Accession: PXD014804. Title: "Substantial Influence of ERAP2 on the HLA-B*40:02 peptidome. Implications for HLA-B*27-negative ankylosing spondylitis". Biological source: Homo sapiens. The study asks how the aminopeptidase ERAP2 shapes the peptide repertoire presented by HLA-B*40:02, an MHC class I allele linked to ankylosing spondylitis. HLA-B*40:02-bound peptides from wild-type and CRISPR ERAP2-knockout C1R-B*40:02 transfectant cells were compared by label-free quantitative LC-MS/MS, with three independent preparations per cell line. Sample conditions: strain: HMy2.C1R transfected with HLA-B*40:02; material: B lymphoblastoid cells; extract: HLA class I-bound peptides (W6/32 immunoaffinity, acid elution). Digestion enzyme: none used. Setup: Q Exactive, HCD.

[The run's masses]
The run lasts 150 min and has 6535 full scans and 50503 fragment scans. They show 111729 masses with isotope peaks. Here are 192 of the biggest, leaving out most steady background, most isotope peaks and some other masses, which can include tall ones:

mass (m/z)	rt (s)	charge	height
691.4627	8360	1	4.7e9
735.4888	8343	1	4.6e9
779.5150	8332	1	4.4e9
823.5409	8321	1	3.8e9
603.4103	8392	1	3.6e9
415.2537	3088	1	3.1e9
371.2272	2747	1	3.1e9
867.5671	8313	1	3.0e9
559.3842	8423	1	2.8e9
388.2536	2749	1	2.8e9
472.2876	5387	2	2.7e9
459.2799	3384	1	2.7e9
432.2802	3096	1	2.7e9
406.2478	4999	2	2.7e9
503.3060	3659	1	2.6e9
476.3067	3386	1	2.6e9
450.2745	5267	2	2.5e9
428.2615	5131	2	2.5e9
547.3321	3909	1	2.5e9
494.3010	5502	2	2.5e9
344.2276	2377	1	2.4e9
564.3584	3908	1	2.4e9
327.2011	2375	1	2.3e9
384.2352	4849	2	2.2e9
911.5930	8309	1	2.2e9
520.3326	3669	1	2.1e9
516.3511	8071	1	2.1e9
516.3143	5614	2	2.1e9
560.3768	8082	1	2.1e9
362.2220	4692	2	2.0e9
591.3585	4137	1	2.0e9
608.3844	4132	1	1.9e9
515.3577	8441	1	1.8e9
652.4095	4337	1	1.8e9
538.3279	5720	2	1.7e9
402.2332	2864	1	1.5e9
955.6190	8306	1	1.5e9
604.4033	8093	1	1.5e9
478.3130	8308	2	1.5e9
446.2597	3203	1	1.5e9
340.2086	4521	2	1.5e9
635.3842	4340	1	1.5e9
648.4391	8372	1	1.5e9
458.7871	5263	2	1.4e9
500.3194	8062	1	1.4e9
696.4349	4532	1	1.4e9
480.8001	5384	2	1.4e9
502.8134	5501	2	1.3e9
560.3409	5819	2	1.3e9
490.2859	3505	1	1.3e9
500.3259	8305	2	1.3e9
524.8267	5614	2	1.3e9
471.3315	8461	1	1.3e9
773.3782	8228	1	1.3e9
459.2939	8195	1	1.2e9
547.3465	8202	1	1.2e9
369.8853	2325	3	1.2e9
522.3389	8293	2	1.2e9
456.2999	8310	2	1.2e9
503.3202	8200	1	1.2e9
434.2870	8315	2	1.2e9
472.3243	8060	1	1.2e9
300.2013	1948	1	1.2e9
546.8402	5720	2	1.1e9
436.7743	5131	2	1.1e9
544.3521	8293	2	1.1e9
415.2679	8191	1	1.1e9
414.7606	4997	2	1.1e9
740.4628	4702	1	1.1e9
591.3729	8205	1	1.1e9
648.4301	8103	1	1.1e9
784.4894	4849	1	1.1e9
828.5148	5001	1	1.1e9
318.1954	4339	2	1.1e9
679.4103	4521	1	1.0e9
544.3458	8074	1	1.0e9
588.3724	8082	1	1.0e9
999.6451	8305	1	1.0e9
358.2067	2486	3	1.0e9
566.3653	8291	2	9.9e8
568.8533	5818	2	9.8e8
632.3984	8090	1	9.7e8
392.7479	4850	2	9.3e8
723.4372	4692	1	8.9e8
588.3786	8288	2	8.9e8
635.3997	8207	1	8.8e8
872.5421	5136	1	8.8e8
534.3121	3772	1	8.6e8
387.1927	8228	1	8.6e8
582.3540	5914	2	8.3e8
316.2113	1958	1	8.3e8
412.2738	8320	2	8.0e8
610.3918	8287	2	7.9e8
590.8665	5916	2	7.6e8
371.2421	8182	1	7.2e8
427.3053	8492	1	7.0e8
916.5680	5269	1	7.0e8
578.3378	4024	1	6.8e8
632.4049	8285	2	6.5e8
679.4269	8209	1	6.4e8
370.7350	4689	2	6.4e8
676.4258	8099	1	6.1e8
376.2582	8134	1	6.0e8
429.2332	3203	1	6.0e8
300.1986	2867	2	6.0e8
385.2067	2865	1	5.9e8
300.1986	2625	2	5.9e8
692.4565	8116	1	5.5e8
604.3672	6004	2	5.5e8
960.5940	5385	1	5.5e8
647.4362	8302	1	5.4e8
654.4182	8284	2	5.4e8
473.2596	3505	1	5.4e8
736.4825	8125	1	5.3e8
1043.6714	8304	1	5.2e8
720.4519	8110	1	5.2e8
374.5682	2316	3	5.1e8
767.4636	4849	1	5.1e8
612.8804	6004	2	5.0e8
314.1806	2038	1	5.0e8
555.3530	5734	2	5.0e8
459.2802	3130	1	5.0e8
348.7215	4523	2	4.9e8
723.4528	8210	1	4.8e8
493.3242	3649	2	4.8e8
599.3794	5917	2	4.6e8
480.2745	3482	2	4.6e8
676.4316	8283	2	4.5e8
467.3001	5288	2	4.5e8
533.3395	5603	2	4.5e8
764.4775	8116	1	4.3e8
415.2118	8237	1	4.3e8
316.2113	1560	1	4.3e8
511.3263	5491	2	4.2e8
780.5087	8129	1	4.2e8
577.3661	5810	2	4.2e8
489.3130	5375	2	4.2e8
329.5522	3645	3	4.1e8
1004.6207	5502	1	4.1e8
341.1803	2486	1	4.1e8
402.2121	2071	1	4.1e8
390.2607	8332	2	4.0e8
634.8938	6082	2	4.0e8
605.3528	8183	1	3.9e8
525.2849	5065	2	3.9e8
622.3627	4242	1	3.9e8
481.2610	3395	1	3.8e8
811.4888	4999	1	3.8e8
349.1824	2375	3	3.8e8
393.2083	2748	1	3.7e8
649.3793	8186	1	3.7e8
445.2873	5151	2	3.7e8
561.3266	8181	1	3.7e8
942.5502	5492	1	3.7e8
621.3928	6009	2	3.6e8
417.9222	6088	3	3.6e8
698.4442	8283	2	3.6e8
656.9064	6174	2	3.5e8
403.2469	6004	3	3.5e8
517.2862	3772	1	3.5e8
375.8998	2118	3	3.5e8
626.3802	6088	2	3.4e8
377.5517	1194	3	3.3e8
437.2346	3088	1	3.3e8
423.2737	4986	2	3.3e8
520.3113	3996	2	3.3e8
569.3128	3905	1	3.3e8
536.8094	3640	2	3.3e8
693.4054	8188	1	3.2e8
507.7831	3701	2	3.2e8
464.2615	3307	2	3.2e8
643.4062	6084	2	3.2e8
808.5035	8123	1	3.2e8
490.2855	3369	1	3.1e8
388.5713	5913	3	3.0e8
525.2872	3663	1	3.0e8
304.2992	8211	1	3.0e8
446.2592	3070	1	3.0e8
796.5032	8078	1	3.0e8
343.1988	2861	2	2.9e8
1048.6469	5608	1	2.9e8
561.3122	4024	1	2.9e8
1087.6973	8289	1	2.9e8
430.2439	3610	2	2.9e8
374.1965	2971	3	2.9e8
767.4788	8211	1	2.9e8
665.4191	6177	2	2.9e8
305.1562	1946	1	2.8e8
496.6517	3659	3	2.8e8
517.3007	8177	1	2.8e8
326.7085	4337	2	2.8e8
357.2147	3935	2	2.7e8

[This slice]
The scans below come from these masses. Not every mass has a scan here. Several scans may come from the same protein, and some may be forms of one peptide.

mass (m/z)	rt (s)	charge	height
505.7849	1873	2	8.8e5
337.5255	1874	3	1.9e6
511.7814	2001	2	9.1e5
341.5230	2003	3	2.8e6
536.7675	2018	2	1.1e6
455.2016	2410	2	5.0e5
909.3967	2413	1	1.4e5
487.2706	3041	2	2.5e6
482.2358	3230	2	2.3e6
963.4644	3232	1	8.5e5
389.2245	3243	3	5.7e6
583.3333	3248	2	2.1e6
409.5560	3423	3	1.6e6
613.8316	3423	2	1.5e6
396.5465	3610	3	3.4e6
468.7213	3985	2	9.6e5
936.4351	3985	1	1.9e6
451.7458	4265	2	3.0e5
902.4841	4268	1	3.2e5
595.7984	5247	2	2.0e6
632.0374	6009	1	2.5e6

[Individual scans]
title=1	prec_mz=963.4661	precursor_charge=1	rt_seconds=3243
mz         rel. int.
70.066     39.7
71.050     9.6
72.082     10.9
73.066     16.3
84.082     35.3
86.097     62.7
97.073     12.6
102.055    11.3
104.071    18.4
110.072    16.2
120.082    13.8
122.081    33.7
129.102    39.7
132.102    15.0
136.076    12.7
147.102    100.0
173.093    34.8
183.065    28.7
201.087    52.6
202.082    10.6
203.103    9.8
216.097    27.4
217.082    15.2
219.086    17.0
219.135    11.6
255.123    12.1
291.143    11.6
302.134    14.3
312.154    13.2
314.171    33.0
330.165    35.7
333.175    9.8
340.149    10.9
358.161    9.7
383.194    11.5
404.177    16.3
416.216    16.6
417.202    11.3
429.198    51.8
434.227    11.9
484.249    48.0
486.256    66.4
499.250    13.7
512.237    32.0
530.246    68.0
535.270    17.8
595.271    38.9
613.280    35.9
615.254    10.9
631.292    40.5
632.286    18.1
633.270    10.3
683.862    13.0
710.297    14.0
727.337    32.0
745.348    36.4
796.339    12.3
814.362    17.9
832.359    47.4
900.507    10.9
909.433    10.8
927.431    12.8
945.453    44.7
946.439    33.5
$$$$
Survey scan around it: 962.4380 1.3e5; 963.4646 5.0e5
Rank 1: AELDTTNSL
Conf.: 0.99
Not ruled out: -
Fragment ions: L/I immonium 86.097; E immonium 102.055; y1 132.102; a2 173.093; b2 201.087; int NS 202.082; int TT 203.103; int TN 216.097; int DT 217.082; y2 219.135; int LDT-H2O 312.154; b3 314.171; int LDT 330.165; y3 333.175; int ELD-H2O 340.149; int ELD 358.161; int TTNS 404.177; y4-H2O 416.216; y4-NH3 417.202; b4 429.198; y4 434.227; b5-H2O 512.237; b5 530.246; y5 535.270; b6-H2O 613.280; b6 631.292; y6-H2O 632.286; y6-NH3 633.270; b7-H2O 727.337; b7 745.348; b8-H2O 814.362; b8 832.359; parent-H2O 945.453; parent-NH3 946.439

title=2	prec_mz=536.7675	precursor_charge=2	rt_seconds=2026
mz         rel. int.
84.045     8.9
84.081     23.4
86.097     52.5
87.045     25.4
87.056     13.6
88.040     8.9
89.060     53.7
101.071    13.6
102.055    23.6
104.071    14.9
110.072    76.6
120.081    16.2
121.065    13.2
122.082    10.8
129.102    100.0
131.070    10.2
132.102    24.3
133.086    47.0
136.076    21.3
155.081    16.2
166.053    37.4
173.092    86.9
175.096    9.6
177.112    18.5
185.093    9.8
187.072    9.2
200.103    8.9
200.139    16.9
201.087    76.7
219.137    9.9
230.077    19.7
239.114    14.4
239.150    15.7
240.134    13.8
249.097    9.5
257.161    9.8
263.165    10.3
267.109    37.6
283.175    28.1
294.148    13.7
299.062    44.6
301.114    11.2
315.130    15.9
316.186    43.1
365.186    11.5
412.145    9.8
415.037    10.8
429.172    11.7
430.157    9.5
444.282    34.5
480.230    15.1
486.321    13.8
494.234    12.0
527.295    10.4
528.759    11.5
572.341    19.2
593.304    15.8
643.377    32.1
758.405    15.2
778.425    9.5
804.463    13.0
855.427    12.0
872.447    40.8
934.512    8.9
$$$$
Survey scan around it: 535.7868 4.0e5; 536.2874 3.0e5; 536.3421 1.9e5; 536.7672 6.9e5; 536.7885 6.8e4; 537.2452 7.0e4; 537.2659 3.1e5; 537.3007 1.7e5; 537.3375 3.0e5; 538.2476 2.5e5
Rank 1: AENDAQKPSL
Conf.: 0.99
Not ruled out: -
Fragment ions: E-H2O immonium 84.045; K-NH3 immonium 84.081; L/I immonium 86.097; N immonium 87.056; D immonium 88.040; Q immonium 101.071; E immonium 102.055; y1 132.102; a2 173.092; b2 201.087; y2 219.137; int NDA 301.114; b3 315.130; y3 316.186; b4-H2O 412.145; int NDAQ 429.172; b4 430.157; y4 444.282; y5 572.341; y6 643.377; y7 758.405; y8-NH3 855.427; y8 872.447

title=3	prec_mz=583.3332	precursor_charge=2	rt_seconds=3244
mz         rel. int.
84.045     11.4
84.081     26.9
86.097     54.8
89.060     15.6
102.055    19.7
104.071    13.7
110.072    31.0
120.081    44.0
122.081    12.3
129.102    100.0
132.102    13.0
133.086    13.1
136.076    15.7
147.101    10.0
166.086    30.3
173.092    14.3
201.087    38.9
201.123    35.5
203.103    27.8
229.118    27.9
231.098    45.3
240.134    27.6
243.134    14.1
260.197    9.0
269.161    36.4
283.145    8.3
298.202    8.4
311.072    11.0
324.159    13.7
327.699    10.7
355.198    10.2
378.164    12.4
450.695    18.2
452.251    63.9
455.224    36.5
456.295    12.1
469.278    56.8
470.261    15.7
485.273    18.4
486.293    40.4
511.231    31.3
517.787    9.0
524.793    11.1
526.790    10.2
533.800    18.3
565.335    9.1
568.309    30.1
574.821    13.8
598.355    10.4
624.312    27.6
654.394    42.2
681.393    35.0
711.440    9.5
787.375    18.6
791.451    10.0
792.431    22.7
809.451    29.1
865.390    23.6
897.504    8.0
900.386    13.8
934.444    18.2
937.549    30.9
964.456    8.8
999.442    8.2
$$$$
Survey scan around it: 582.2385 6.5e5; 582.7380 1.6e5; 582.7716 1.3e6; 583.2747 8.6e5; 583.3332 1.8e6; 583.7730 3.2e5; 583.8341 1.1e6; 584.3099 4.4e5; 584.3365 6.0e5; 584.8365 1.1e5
Rank 1: VEKQLLGEHL
Conf.: 0.99
Not ruled out: -
Fragment ions: E-H2O immonium 84.045; K-NH3 immonium 84.081; L/I immonium 86.097; E immonium 102.055; H immonium 110.072; y1 132.102; a2 201.123; b2 229.118; y2 269.161; y4 455.224; y8++ 469.278; b4 485.273; b9++ 517.787; y9-H2O++ 524.793; y9++ 533.800; y5 568.309; parent-NH3++ 574.821; b5 598.355; y6 681.393; b6 711.440; y7-NH3 792.431; y7 809.451; b8 897.504; y8 937.549

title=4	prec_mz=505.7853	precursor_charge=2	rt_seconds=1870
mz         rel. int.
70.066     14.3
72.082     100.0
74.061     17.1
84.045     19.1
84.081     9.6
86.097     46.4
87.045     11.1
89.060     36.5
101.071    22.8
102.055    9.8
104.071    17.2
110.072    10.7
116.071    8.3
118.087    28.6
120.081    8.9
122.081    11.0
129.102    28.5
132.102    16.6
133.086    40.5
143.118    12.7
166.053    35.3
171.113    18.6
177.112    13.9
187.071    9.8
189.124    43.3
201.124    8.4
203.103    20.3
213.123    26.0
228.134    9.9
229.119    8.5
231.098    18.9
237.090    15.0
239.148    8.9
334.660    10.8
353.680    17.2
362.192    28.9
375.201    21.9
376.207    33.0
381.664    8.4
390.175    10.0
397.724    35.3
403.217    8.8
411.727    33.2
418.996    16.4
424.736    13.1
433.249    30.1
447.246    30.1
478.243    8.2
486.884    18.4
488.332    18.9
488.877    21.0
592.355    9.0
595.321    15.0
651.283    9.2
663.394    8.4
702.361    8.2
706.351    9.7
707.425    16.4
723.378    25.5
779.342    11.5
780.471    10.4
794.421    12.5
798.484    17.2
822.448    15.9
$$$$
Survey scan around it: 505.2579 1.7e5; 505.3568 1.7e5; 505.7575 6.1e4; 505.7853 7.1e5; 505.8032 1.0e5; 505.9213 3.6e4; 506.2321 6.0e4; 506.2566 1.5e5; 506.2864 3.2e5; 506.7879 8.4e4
Rank 1: TEKHVQVAV
Conf.: 0.99
Not ruled out: -
Fragment ions: V immonium 72.082; a1 74.061; E-H2O immonium 84.045; K-NH3 immonium 84.081; Q immonium 101.071; E immonium 102.055; H immonium 110.072; y1 118.087; y2-H2O 171.113; y2 189.124; a2 203.103; b2 231.098; b6-NH3++ 353.680; b6++ 362.192; b7-NH3++ 403.217; b7++ 411.727; b8++ 447.246; b4-H2O 478.243; b5 595.321; b6-NH3 706.351; b6 723.378; y7 780.471; b7 822.448

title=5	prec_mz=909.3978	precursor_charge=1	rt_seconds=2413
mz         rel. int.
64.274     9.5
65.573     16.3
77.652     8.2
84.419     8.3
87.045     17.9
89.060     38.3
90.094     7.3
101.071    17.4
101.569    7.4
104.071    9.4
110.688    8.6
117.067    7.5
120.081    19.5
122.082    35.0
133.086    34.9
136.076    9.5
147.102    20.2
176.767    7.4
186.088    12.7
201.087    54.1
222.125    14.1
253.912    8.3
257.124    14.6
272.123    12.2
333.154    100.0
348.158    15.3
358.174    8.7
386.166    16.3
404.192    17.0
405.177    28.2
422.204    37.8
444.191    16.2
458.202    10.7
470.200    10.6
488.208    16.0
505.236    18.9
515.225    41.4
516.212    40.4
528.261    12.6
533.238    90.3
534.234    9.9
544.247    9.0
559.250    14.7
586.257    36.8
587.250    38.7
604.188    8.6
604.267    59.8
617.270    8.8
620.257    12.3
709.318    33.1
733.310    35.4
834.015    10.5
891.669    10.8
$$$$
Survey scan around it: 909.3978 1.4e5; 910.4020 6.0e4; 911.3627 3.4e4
Rank 1: AEFGQAESA
Conf.: 0.99
Not ruled out: -
Fragment ions: Q immonium 101.071; F immonium 120.081; int GQ 186.088; b2 201.087; int GQA 257.124; int FGQ 333.154; b3 348.158; int GQAE 386.166; int FGQA 404.192; b4 405.177; y5-NH3 488.208; b5-H2O 515.225; b5-NH3 516.212; b5 533.238; y6-H2O 544.247; b6-H2O 586.257; b6-NH3 587.250; b6 604.267; y7 709.318; b7 733.310

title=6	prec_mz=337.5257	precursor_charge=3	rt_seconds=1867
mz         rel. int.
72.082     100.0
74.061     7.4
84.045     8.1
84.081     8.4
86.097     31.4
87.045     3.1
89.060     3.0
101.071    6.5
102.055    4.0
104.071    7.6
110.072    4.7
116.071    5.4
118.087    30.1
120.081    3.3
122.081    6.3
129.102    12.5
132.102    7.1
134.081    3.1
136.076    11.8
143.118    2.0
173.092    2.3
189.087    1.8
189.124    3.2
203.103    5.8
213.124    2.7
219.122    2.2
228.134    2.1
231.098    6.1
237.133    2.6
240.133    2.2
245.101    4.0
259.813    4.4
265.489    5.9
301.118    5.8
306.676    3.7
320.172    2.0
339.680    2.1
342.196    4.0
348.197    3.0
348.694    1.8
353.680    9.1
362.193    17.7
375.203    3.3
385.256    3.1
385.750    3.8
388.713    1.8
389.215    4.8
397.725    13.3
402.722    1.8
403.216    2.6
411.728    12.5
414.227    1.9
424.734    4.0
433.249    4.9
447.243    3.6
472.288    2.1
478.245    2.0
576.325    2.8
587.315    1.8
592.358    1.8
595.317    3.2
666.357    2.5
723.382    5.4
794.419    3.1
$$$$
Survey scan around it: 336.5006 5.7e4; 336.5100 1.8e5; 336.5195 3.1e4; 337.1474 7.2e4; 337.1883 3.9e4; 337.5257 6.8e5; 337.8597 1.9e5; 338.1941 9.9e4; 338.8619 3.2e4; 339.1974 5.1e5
Same neutral mass as scan 4, at another charge and at about the same time. Recurring here: scan 4's b2, b5, b6, b6++, b7++, b8++, y1 and y2.
Rank 1: TEKHVQVAV
Conf.: 0.95
Not ruled out: -
Fragment ions: V immonium 72.082; a1 74.061; E-H2O immonium 84.045; K-NH3 immonium 84.081; Q immonium 101.071; E immonium 102.055; H immonium 110.072; y1 118.087; y2 189.124; a2 203.103; int VQ 228.134; b2 231.098; int HV 237.133; b6-NH3++ 353.680; b6++ 362.193; b7-H2O++ 402.722; b7-NH3++ 403.216; b7++ 411.728; b8++ 447.243; b4-H2O 478.245; b5 595.317; b6 723.382

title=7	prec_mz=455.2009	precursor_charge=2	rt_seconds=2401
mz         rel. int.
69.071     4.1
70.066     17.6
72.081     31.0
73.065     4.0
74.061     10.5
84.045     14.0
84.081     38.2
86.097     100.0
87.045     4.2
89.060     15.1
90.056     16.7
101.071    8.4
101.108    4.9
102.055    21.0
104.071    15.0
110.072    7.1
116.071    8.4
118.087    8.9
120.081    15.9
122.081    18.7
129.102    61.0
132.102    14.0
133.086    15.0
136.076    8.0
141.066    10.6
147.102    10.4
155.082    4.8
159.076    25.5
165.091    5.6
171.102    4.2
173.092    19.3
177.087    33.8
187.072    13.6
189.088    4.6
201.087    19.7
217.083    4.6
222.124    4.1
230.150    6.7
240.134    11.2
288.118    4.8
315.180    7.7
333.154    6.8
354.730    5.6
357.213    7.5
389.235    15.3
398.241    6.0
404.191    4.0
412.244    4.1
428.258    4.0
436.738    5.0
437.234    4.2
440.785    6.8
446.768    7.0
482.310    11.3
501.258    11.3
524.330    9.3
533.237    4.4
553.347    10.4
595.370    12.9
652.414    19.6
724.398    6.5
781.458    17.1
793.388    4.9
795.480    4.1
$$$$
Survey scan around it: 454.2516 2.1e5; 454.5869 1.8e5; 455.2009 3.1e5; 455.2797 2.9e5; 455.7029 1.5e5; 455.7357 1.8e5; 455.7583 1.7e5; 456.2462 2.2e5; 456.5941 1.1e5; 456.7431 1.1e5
Rank 1: AEFGQAESA
Conf.: 0.98
Not ruled out: -
Fragment ions: E-H2O immonium 84.045; y1 90.056; Q immonium 101.071; E immonium 102.055; F immonium 120.081; y2-H2O 159.076; a2 173.092; y2 177.087; b2 201.087; y3-H2O 288.118; b5 533.237

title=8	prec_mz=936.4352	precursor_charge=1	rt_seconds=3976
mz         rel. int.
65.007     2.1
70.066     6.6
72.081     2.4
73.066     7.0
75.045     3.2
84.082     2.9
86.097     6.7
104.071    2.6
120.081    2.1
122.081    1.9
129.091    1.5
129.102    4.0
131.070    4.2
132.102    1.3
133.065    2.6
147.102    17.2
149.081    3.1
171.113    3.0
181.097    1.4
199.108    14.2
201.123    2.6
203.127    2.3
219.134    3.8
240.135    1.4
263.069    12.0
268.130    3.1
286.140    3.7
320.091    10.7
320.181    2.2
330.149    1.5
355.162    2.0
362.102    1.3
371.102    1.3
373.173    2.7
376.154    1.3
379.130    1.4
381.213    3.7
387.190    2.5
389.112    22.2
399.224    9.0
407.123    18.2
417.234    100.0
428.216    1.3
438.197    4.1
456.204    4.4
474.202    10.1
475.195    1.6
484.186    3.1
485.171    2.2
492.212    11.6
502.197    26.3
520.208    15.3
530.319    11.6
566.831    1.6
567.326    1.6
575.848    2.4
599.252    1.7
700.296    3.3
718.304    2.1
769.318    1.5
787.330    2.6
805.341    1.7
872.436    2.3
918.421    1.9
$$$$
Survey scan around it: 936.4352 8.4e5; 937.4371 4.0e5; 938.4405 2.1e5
Rank 1: M(ox)DGSLPTSL
Conf.: 0.99
Not ruled out: -
Fragment ions: P immonium 70.066; L/I immonium 86.097; y1 132.102; int PT-CO 171.113; int PT-H2O 181.097; int PT 199.108; y2-H2O 201.123; y2 219.134; b2 263.069; int PTS-H2O 268.130; int PTS 286.140; b3 320.091; y3 320.181; int DGSL 373.173; a4 379.130; b4-H2O 389.112; y4-H2O 399.224; b4 407.123; y4 417.234; a5 492.212; b5-H2O 502.197; b5 520.208; y5 530.319; b6-H2O 599.252; b7-H2O 700.296; b7 718.304; b8-H2O 787.330; b8 805.341; parent-CH4SO 872.436; parent-H2O 918.421

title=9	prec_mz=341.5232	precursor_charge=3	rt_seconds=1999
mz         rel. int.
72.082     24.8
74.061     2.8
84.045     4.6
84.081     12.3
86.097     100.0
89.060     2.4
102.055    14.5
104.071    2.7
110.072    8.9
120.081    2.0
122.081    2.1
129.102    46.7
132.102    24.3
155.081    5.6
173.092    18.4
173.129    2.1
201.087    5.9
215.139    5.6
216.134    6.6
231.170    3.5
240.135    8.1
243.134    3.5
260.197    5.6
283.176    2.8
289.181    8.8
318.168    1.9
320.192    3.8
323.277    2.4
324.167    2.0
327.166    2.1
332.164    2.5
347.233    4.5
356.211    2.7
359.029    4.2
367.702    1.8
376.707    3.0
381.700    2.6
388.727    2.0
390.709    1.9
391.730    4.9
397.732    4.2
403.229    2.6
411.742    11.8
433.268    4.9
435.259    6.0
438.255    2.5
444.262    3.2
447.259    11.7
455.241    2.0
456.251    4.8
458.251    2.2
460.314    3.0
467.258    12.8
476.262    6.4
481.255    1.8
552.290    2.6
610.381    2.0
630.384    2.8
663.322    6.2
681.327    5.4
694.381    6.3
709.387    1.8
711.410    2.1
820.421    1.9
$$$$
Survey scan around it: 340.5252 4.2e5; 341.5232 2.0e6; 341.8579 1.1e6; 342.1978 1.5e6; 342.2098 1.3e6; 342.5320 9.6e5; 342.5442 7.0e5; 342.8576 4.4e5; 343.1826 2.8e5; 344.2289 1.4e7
Rank 1: AEKSM(ox)LSKL
Conf.: 0.99
Not ruled out: -
Fragment ions: E-H2O immonium 84.045; K-NH3 immonium 84.081; L/I immonium 86.097; E immonium 102.055; y1 132.102; a2 173.092; b2 201.087; int KS 216.134; y2 260.197; parent-CH4SO+++ 320.192; y3 347.233; y7-NH3++ 403.229; y7++ 411.742; y8-CH4SO++ 444.262; y4 460.314; y8-H2O++ 467.258; y8++ 476.262; y6-CH4SO 630.384; y6 694.381

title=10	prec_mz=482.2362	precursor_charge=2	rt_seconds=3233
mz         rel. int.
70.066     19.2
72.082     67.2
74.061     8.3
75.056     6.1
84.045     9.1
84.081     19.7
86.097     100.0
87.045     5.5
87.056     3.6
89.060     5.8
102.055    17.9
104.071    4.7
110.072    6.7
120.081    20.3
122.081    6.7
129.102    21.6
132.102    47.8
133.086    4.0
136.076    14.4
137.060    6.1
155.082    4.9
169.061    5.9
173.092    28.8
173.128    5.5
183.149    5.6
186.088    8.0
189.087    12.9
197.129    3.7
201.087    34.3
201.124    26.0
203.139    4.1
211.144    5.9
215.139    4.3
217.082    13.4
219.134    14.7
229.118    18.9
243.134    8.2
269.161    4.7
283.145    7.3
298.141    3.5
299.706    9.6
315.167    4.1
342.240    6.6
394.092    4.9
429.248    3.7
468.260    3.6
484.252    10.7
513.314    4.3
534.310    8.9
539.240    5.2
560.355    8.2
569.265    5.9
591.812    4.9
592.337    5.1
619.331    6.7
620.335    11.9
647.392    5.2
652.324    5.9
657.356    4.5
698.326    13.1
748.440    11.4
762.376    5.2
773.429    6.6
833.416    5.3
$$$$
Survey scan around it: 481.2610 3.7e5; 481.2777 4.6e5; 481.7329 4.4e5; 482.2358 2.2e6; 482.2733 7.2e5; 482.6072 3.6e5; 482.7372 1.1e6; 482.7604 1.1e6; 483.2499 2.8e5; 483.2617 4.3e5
Same neutral mass as scan 1, in a different charge state and at about the same time. Shared peaks include that scan's b2, y1 and y2.
Rank 1: AELDTTNSL
Conf.: 0.90
Not ruled out: -
Fragment ions: T immonium 74.061; E-H2O immonium 84.045; L/I immonium 86.097; N immonium 87.056; E immonium 102.055; y1 132.102; a2 173.092; b2 201.087; y2-H2O 201.124; y2 219.134; y3-H2O 315.167

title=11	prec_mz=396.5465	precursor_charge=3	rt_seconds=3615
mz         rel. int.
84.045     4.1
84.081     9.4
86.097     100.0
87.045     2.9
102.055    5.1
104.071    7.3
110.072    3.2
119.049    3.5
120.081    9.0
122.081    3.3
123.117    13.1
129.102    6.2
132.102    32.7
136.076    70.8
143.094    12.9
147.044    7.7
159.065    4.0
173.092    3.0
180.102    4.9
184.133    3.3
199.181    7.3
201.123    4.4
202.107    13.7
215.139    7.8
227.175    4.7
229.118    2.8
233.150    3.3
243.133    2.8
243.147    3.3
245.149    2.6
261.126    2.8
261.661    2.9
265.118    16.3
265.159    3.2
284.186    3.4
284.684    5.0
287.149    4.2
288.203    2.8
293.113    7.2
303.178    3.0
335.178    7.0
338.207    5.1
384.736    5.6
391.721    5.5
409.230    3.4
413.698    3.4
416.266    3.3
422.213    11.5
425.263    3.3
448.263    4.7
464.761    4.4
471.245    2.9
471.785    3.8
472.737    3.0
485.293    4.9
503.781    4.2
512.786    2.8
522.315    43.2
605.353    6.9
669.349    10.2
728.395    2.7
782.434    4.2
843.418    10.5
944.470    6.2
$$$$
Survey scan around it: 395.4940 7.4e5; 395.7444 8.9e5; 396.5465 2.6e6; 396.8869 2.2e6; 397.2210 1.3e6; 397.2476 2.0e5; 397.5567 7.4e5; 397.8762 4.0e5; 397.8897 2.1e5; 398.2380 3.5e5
Rank 1: YELLM(ox)PHRI
Conf.: 0.99
Not ruled out: -
Fragment ions: E-H2O immonium 84.045; L/I immonium 86.097; E immonium 102.055; H immonium 110.072; y1 132.102; Y immonium 136.076; int LL-CO 199.181; int EL-CO 215.139; int LL 227.175; int EL 243.133; int LM(ox) 261.126; y4++ 261.661; a2 265.118; y2 288.203; b2 293.113; y5-CH4SO++ 303.178; y5++ 335.178; y6++ 391.721; y7-CH4SO++ 416.266; y3 425.263; y7++ 448.263; y8-H2O++ 503.781; y8++ 512.786; y4 522.315; y5-CH4SO 605.353; y5 669.349; y6 782.434

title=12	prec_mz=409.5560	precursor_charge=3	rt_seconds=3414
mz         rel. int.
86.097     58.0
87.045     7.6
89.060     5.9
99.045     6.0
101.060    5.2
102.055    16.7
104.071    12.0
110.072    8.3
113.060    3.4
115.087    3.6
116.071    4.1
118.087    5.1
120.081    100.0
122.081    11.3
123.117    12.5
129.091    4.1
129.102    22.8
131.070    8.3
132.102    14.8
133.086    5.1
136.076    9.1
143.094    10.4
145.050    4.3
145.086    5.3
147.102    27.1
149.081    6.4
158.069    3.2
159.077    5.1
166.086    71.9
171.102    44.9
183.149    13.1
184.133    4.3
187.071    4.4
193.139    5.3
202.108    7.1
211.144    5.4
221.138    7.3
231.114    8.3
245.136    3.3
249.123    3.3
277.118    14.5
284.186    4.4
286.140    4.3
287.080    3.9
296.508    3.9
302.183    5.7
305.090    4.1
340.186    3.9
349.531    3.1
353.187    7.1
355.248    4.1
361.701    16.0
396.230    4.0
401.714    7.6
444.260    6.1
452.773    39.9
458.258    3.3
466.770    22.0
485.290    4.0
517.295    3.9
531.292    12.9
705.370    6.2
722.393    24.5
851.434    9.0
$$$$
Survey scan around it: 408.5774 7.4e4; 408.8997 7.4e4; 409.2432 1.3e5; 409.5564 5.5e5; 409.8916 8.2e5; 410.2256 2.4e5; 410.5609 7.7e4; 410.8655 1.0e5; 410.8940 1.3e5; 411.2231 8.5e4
Rank 1: KERPPNPIEF
Conf.: 0.90
Not ruled out: -
Fragment ions: L/I immonium 86.097; E immonium 102.055; F immonium 120.081; y1 166.086; int PI-CO 183.149; int PI 211.144; y2-H2O 277.118; int PIE 340.186; b6-NH3++ 353.187; b6++ 361.701; b7-NH3++ 401.714; b8-NH3++ 458.258; b8++ 466.770; b9++ 531.292; b6-NH3 705.370; b6 722.393

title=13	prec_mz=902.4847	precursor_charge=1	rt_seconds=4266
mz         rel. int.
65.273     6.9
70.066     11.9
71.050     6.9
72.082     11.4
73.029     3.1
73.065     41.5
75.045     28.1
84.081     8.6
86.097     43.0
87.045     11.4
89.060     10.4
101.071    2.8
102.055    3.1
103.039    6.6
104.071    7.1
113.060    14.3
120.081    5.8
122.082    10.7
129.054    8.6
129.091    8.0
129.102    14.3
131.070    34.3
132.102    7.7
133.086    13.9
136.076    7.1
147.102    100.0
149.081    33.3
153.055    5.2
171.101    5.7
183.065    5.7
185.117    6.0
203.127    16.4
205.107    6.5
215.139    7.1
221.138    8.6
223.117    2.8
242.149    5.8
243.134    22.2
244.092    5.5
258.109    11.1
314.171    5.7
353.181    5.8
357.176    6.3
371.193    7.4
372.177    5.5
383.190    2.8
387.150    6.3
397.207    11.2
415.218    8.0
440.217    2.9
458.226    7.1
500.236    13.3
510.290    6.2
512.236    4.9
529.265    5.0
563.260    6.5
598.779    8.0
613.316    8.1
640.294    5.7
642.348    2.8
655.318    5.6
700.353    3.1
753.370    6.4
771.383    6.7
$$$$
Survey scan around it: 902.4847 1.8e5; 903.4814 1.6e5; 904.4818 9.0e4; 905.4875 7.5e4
Rank 1: LEATINEL
Conf.: 0.98
Not ruled out: -
Fragment ions: L/I immonium 86.097; E immonium 102.055; y1 132.102; a2 215.139; b2 243.134; b3 314.171; y3-H2O 357.176; b4-H2O 397.207; b4 415.218; b5-H2O 510.290; b6 642.348; b7-H2O 753.370; b7 771.383

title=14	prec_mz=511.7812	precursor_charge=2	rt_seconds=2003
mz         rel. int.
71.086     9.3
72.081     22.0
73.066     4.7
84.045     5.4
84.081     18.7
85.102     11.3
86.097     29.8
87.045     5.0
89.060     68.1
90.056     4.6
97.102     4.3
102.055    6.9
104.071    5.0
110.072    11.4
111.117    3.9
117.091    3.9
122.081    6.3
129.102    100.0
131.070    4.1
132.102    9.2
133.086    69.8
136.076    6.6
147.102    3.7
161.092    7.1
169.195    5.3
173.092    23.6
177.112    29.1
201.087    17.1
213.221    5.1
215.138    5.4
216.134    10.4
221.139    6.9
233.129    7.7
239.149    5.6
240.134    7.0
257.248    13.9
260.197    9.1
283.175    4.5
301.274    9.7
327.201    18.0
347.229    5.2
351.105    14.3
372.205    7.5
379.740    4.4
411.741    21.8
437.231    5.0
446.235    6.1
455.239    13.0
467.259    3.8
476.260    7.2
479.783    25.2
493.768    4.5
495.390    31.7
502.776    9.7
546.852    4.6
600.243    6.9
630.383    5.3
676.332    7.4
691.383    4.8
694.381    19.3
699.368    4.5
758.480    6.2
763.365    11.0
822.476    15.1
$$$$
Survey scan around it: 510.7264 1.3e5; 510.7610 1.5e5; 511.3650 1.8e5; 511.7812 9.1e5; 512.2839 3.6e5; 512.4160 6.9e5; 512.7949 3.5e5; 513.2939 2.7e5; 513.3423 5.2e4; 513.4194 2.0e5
Same neutral mass as scan 9, in a different charge state and at about the same time. The peaks in common include that scan's b2, y1, y2, y3, y6, y7++ and y8++.
Rank 1: AEKSM(ox)LSKL
Conf.: 0.99
Not ruled out: -
Fragment ions: E-H2O immonium 84.045; K-NH3 immonium 84.081; L/I immonium 86.097; E immonium 102.055; y1 132.102; a2 173.092; b2 201.087; y2 260.197; y3 347.229; y7-CH4SO++ 379.740; y7++ 411.741; b8-H2O++ 437.231; b8++ 446.235; y8-H2O++ 467.259; y8++ 476.260; parent-CH4SO++ 479.783; parent-H2O++ 502.776; y6-CH4SO 630.383; b6 676.332; y6 694.381; b7-CH4SO 699.368; y7-CH4SO 758.480; b7 763.365; y7 822.476

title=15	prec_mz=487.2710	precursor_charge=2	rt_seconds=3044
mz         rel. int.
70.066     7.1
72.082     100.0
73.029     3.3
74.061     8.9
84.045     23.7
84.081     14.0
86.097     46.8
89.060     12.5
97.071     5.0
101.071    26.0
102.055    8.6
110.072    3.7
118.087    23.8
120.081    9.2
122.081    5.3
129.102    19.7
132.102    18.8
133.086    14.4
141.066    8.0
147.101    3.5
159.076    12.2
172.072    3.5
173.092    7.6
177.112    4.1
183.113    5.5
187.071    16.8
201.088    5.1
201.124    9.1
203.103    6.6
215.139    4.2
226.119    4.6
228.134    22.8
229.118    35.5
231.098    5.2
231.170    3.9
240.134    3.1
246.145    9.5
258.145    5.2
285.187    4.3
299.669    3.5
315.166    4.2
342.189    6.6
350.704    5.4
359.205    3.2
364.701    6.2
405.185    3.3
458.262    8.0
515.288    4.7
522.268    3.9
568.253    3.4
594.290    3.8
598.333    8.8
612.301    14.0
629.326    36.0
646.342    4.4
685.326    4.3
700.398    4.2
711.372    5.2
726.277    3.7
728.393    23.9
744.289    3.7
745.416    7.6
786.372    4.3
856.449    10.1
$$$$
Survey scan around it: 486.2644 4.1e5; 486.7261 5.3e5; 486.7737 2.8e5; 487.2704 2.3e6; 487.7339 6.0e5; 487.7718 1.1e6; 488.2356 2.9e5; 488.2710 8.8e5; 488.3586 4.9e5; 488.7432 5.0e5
Rank 1: KESIGNVQV
Conf.: 0.99
Not ruled out: -
Fragment ions: V immonium 72.082; E-H2O immonium 84.045; K-NH3 immonium 84.081; L/I immonium 86.097; Q immonium 101.071; E immonium 102.055; y1 118.087; int GN 172.072; int SI-H2O 183.113; int SI 201.124; y2-H2O 228.134; y2-NH3 229.118; b2-H2O 240.134; y2 246.145; b2 258.145; b6++ 315.166; b7++ 364.701; b4 458.262; b6-NH3 612.301; b6 629.326; a7 700.398; b7-NH3 711.372; b7 728.393; b8 856.449

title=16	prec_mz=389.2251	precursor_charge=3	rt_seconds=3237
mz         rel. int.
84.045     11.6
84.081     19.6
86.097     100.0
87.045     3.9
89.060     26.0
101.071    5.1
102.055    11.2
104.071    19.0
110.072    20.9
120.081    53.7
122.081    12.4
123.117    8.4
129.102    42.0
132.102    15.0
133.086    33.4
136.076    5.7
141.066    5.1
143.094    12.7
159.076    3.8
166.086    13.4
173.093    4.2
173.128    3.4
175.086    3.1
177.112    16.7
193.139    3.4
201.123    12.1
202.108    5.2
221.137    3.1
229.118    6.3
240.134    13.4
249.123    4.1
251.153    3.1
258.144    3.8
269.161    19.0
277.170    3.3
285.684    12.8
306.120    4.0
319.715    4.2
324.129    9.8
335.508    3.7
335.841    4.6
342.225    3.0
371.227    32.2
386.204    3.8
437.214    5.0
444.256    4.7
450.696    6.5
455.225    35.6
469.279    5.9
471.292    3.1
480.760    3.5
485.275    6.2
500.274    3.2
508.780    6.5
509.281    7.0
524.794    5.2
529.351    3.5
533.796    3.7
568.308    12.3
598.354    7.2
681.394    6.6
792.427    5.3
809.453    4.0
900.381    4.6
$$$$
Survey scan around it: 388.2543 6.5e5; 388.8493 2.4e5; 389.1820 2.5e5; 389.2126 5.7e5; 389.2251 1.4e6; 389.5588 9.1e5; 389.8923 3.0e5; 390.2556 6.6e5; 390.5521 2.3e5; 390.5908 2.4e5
The same neutral mass as scan 3, in a different charge state and at about the same time. Recurring here: that scan's y1, y2, y4, y5, y6, y7, y8++ and y9++.
Rank 1: VEKQLLGEHL
Conf.: 0.99
Not ruled out: -
Fragment ions: E-H2O immonium 84.045; K-NH3 immonium 84.081; L/I immonium 86.097; Q immonium 101.071; E immonium 102.055; H immonium 110.072; y1 132.102; a2 201.123; b2 229.118; y2 269.161; int GEH-H2O 306.120; int GEH 324.129; int EKQ 386.204; y4-H2O 437.214; y4 455.225; y8++ 469.279; b4 485.275; b9-H2O++ 508.780; b9-H2O++ iso1 509.281; y9-H2O++ 524.794; y9++ 533.796; y5 568.308; b5 598.354; y6 681.394; y7-NH3 792.427; y7 809.453

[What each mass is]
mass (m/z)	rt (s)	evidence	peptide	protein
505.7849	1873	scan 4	TEKHVQVAV	SKP2
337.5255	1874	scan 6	TEKHVQVAV	SKP2
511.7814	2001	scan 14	AEKSM(ox)LSKL	CUL4A (or a close relative)
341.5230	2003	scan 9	AEKSM(ox)LSKL	CUL4A (or a close relative)
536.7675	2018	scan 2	AENDAQKPSL	ABCC4
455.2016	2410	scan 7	AEFGQAESA	PSMD4
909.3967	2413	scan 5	AEFGQAESA	PSMD4
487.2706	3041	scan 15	KESIGNVQV	FXR1
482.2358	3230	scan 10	AELDTTNSL	GGA3
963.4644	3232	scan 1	AELDTTNSL	GGA3
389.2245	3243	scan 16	VEKQLLGEHL	CUL4A (or a close relative)
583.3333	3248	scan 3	VEKQLLGEHL	CUL4A (or a close relative)
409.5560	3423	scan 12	KERPPNPIEF	DPY30
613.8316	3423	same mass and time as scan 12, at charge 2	KERPPNPIEF	DPY30
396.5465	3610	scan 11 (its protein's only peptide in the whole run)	YELLM(ox)PHRI	GCSAM (rests on one peptide)
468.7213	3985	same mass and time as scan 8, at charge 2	M(ox)DGSLPTSL	HUWE1
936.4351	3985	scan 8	M(ox)DGSLPTSL	HUWE1
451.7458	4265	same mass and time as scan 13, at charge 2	LEATINEL	TXN
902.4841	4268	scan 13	LEATINEL	TXN
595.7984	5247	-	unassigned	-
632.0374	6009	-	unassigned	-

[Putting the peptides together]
- Scans 3, 9, 14 and 16: 2 peptides of Cullin-4A (CUL4A, Q13619). These scans cover residues 290-299 and 471-479 of its 759 residues. Each could also come from a close relative.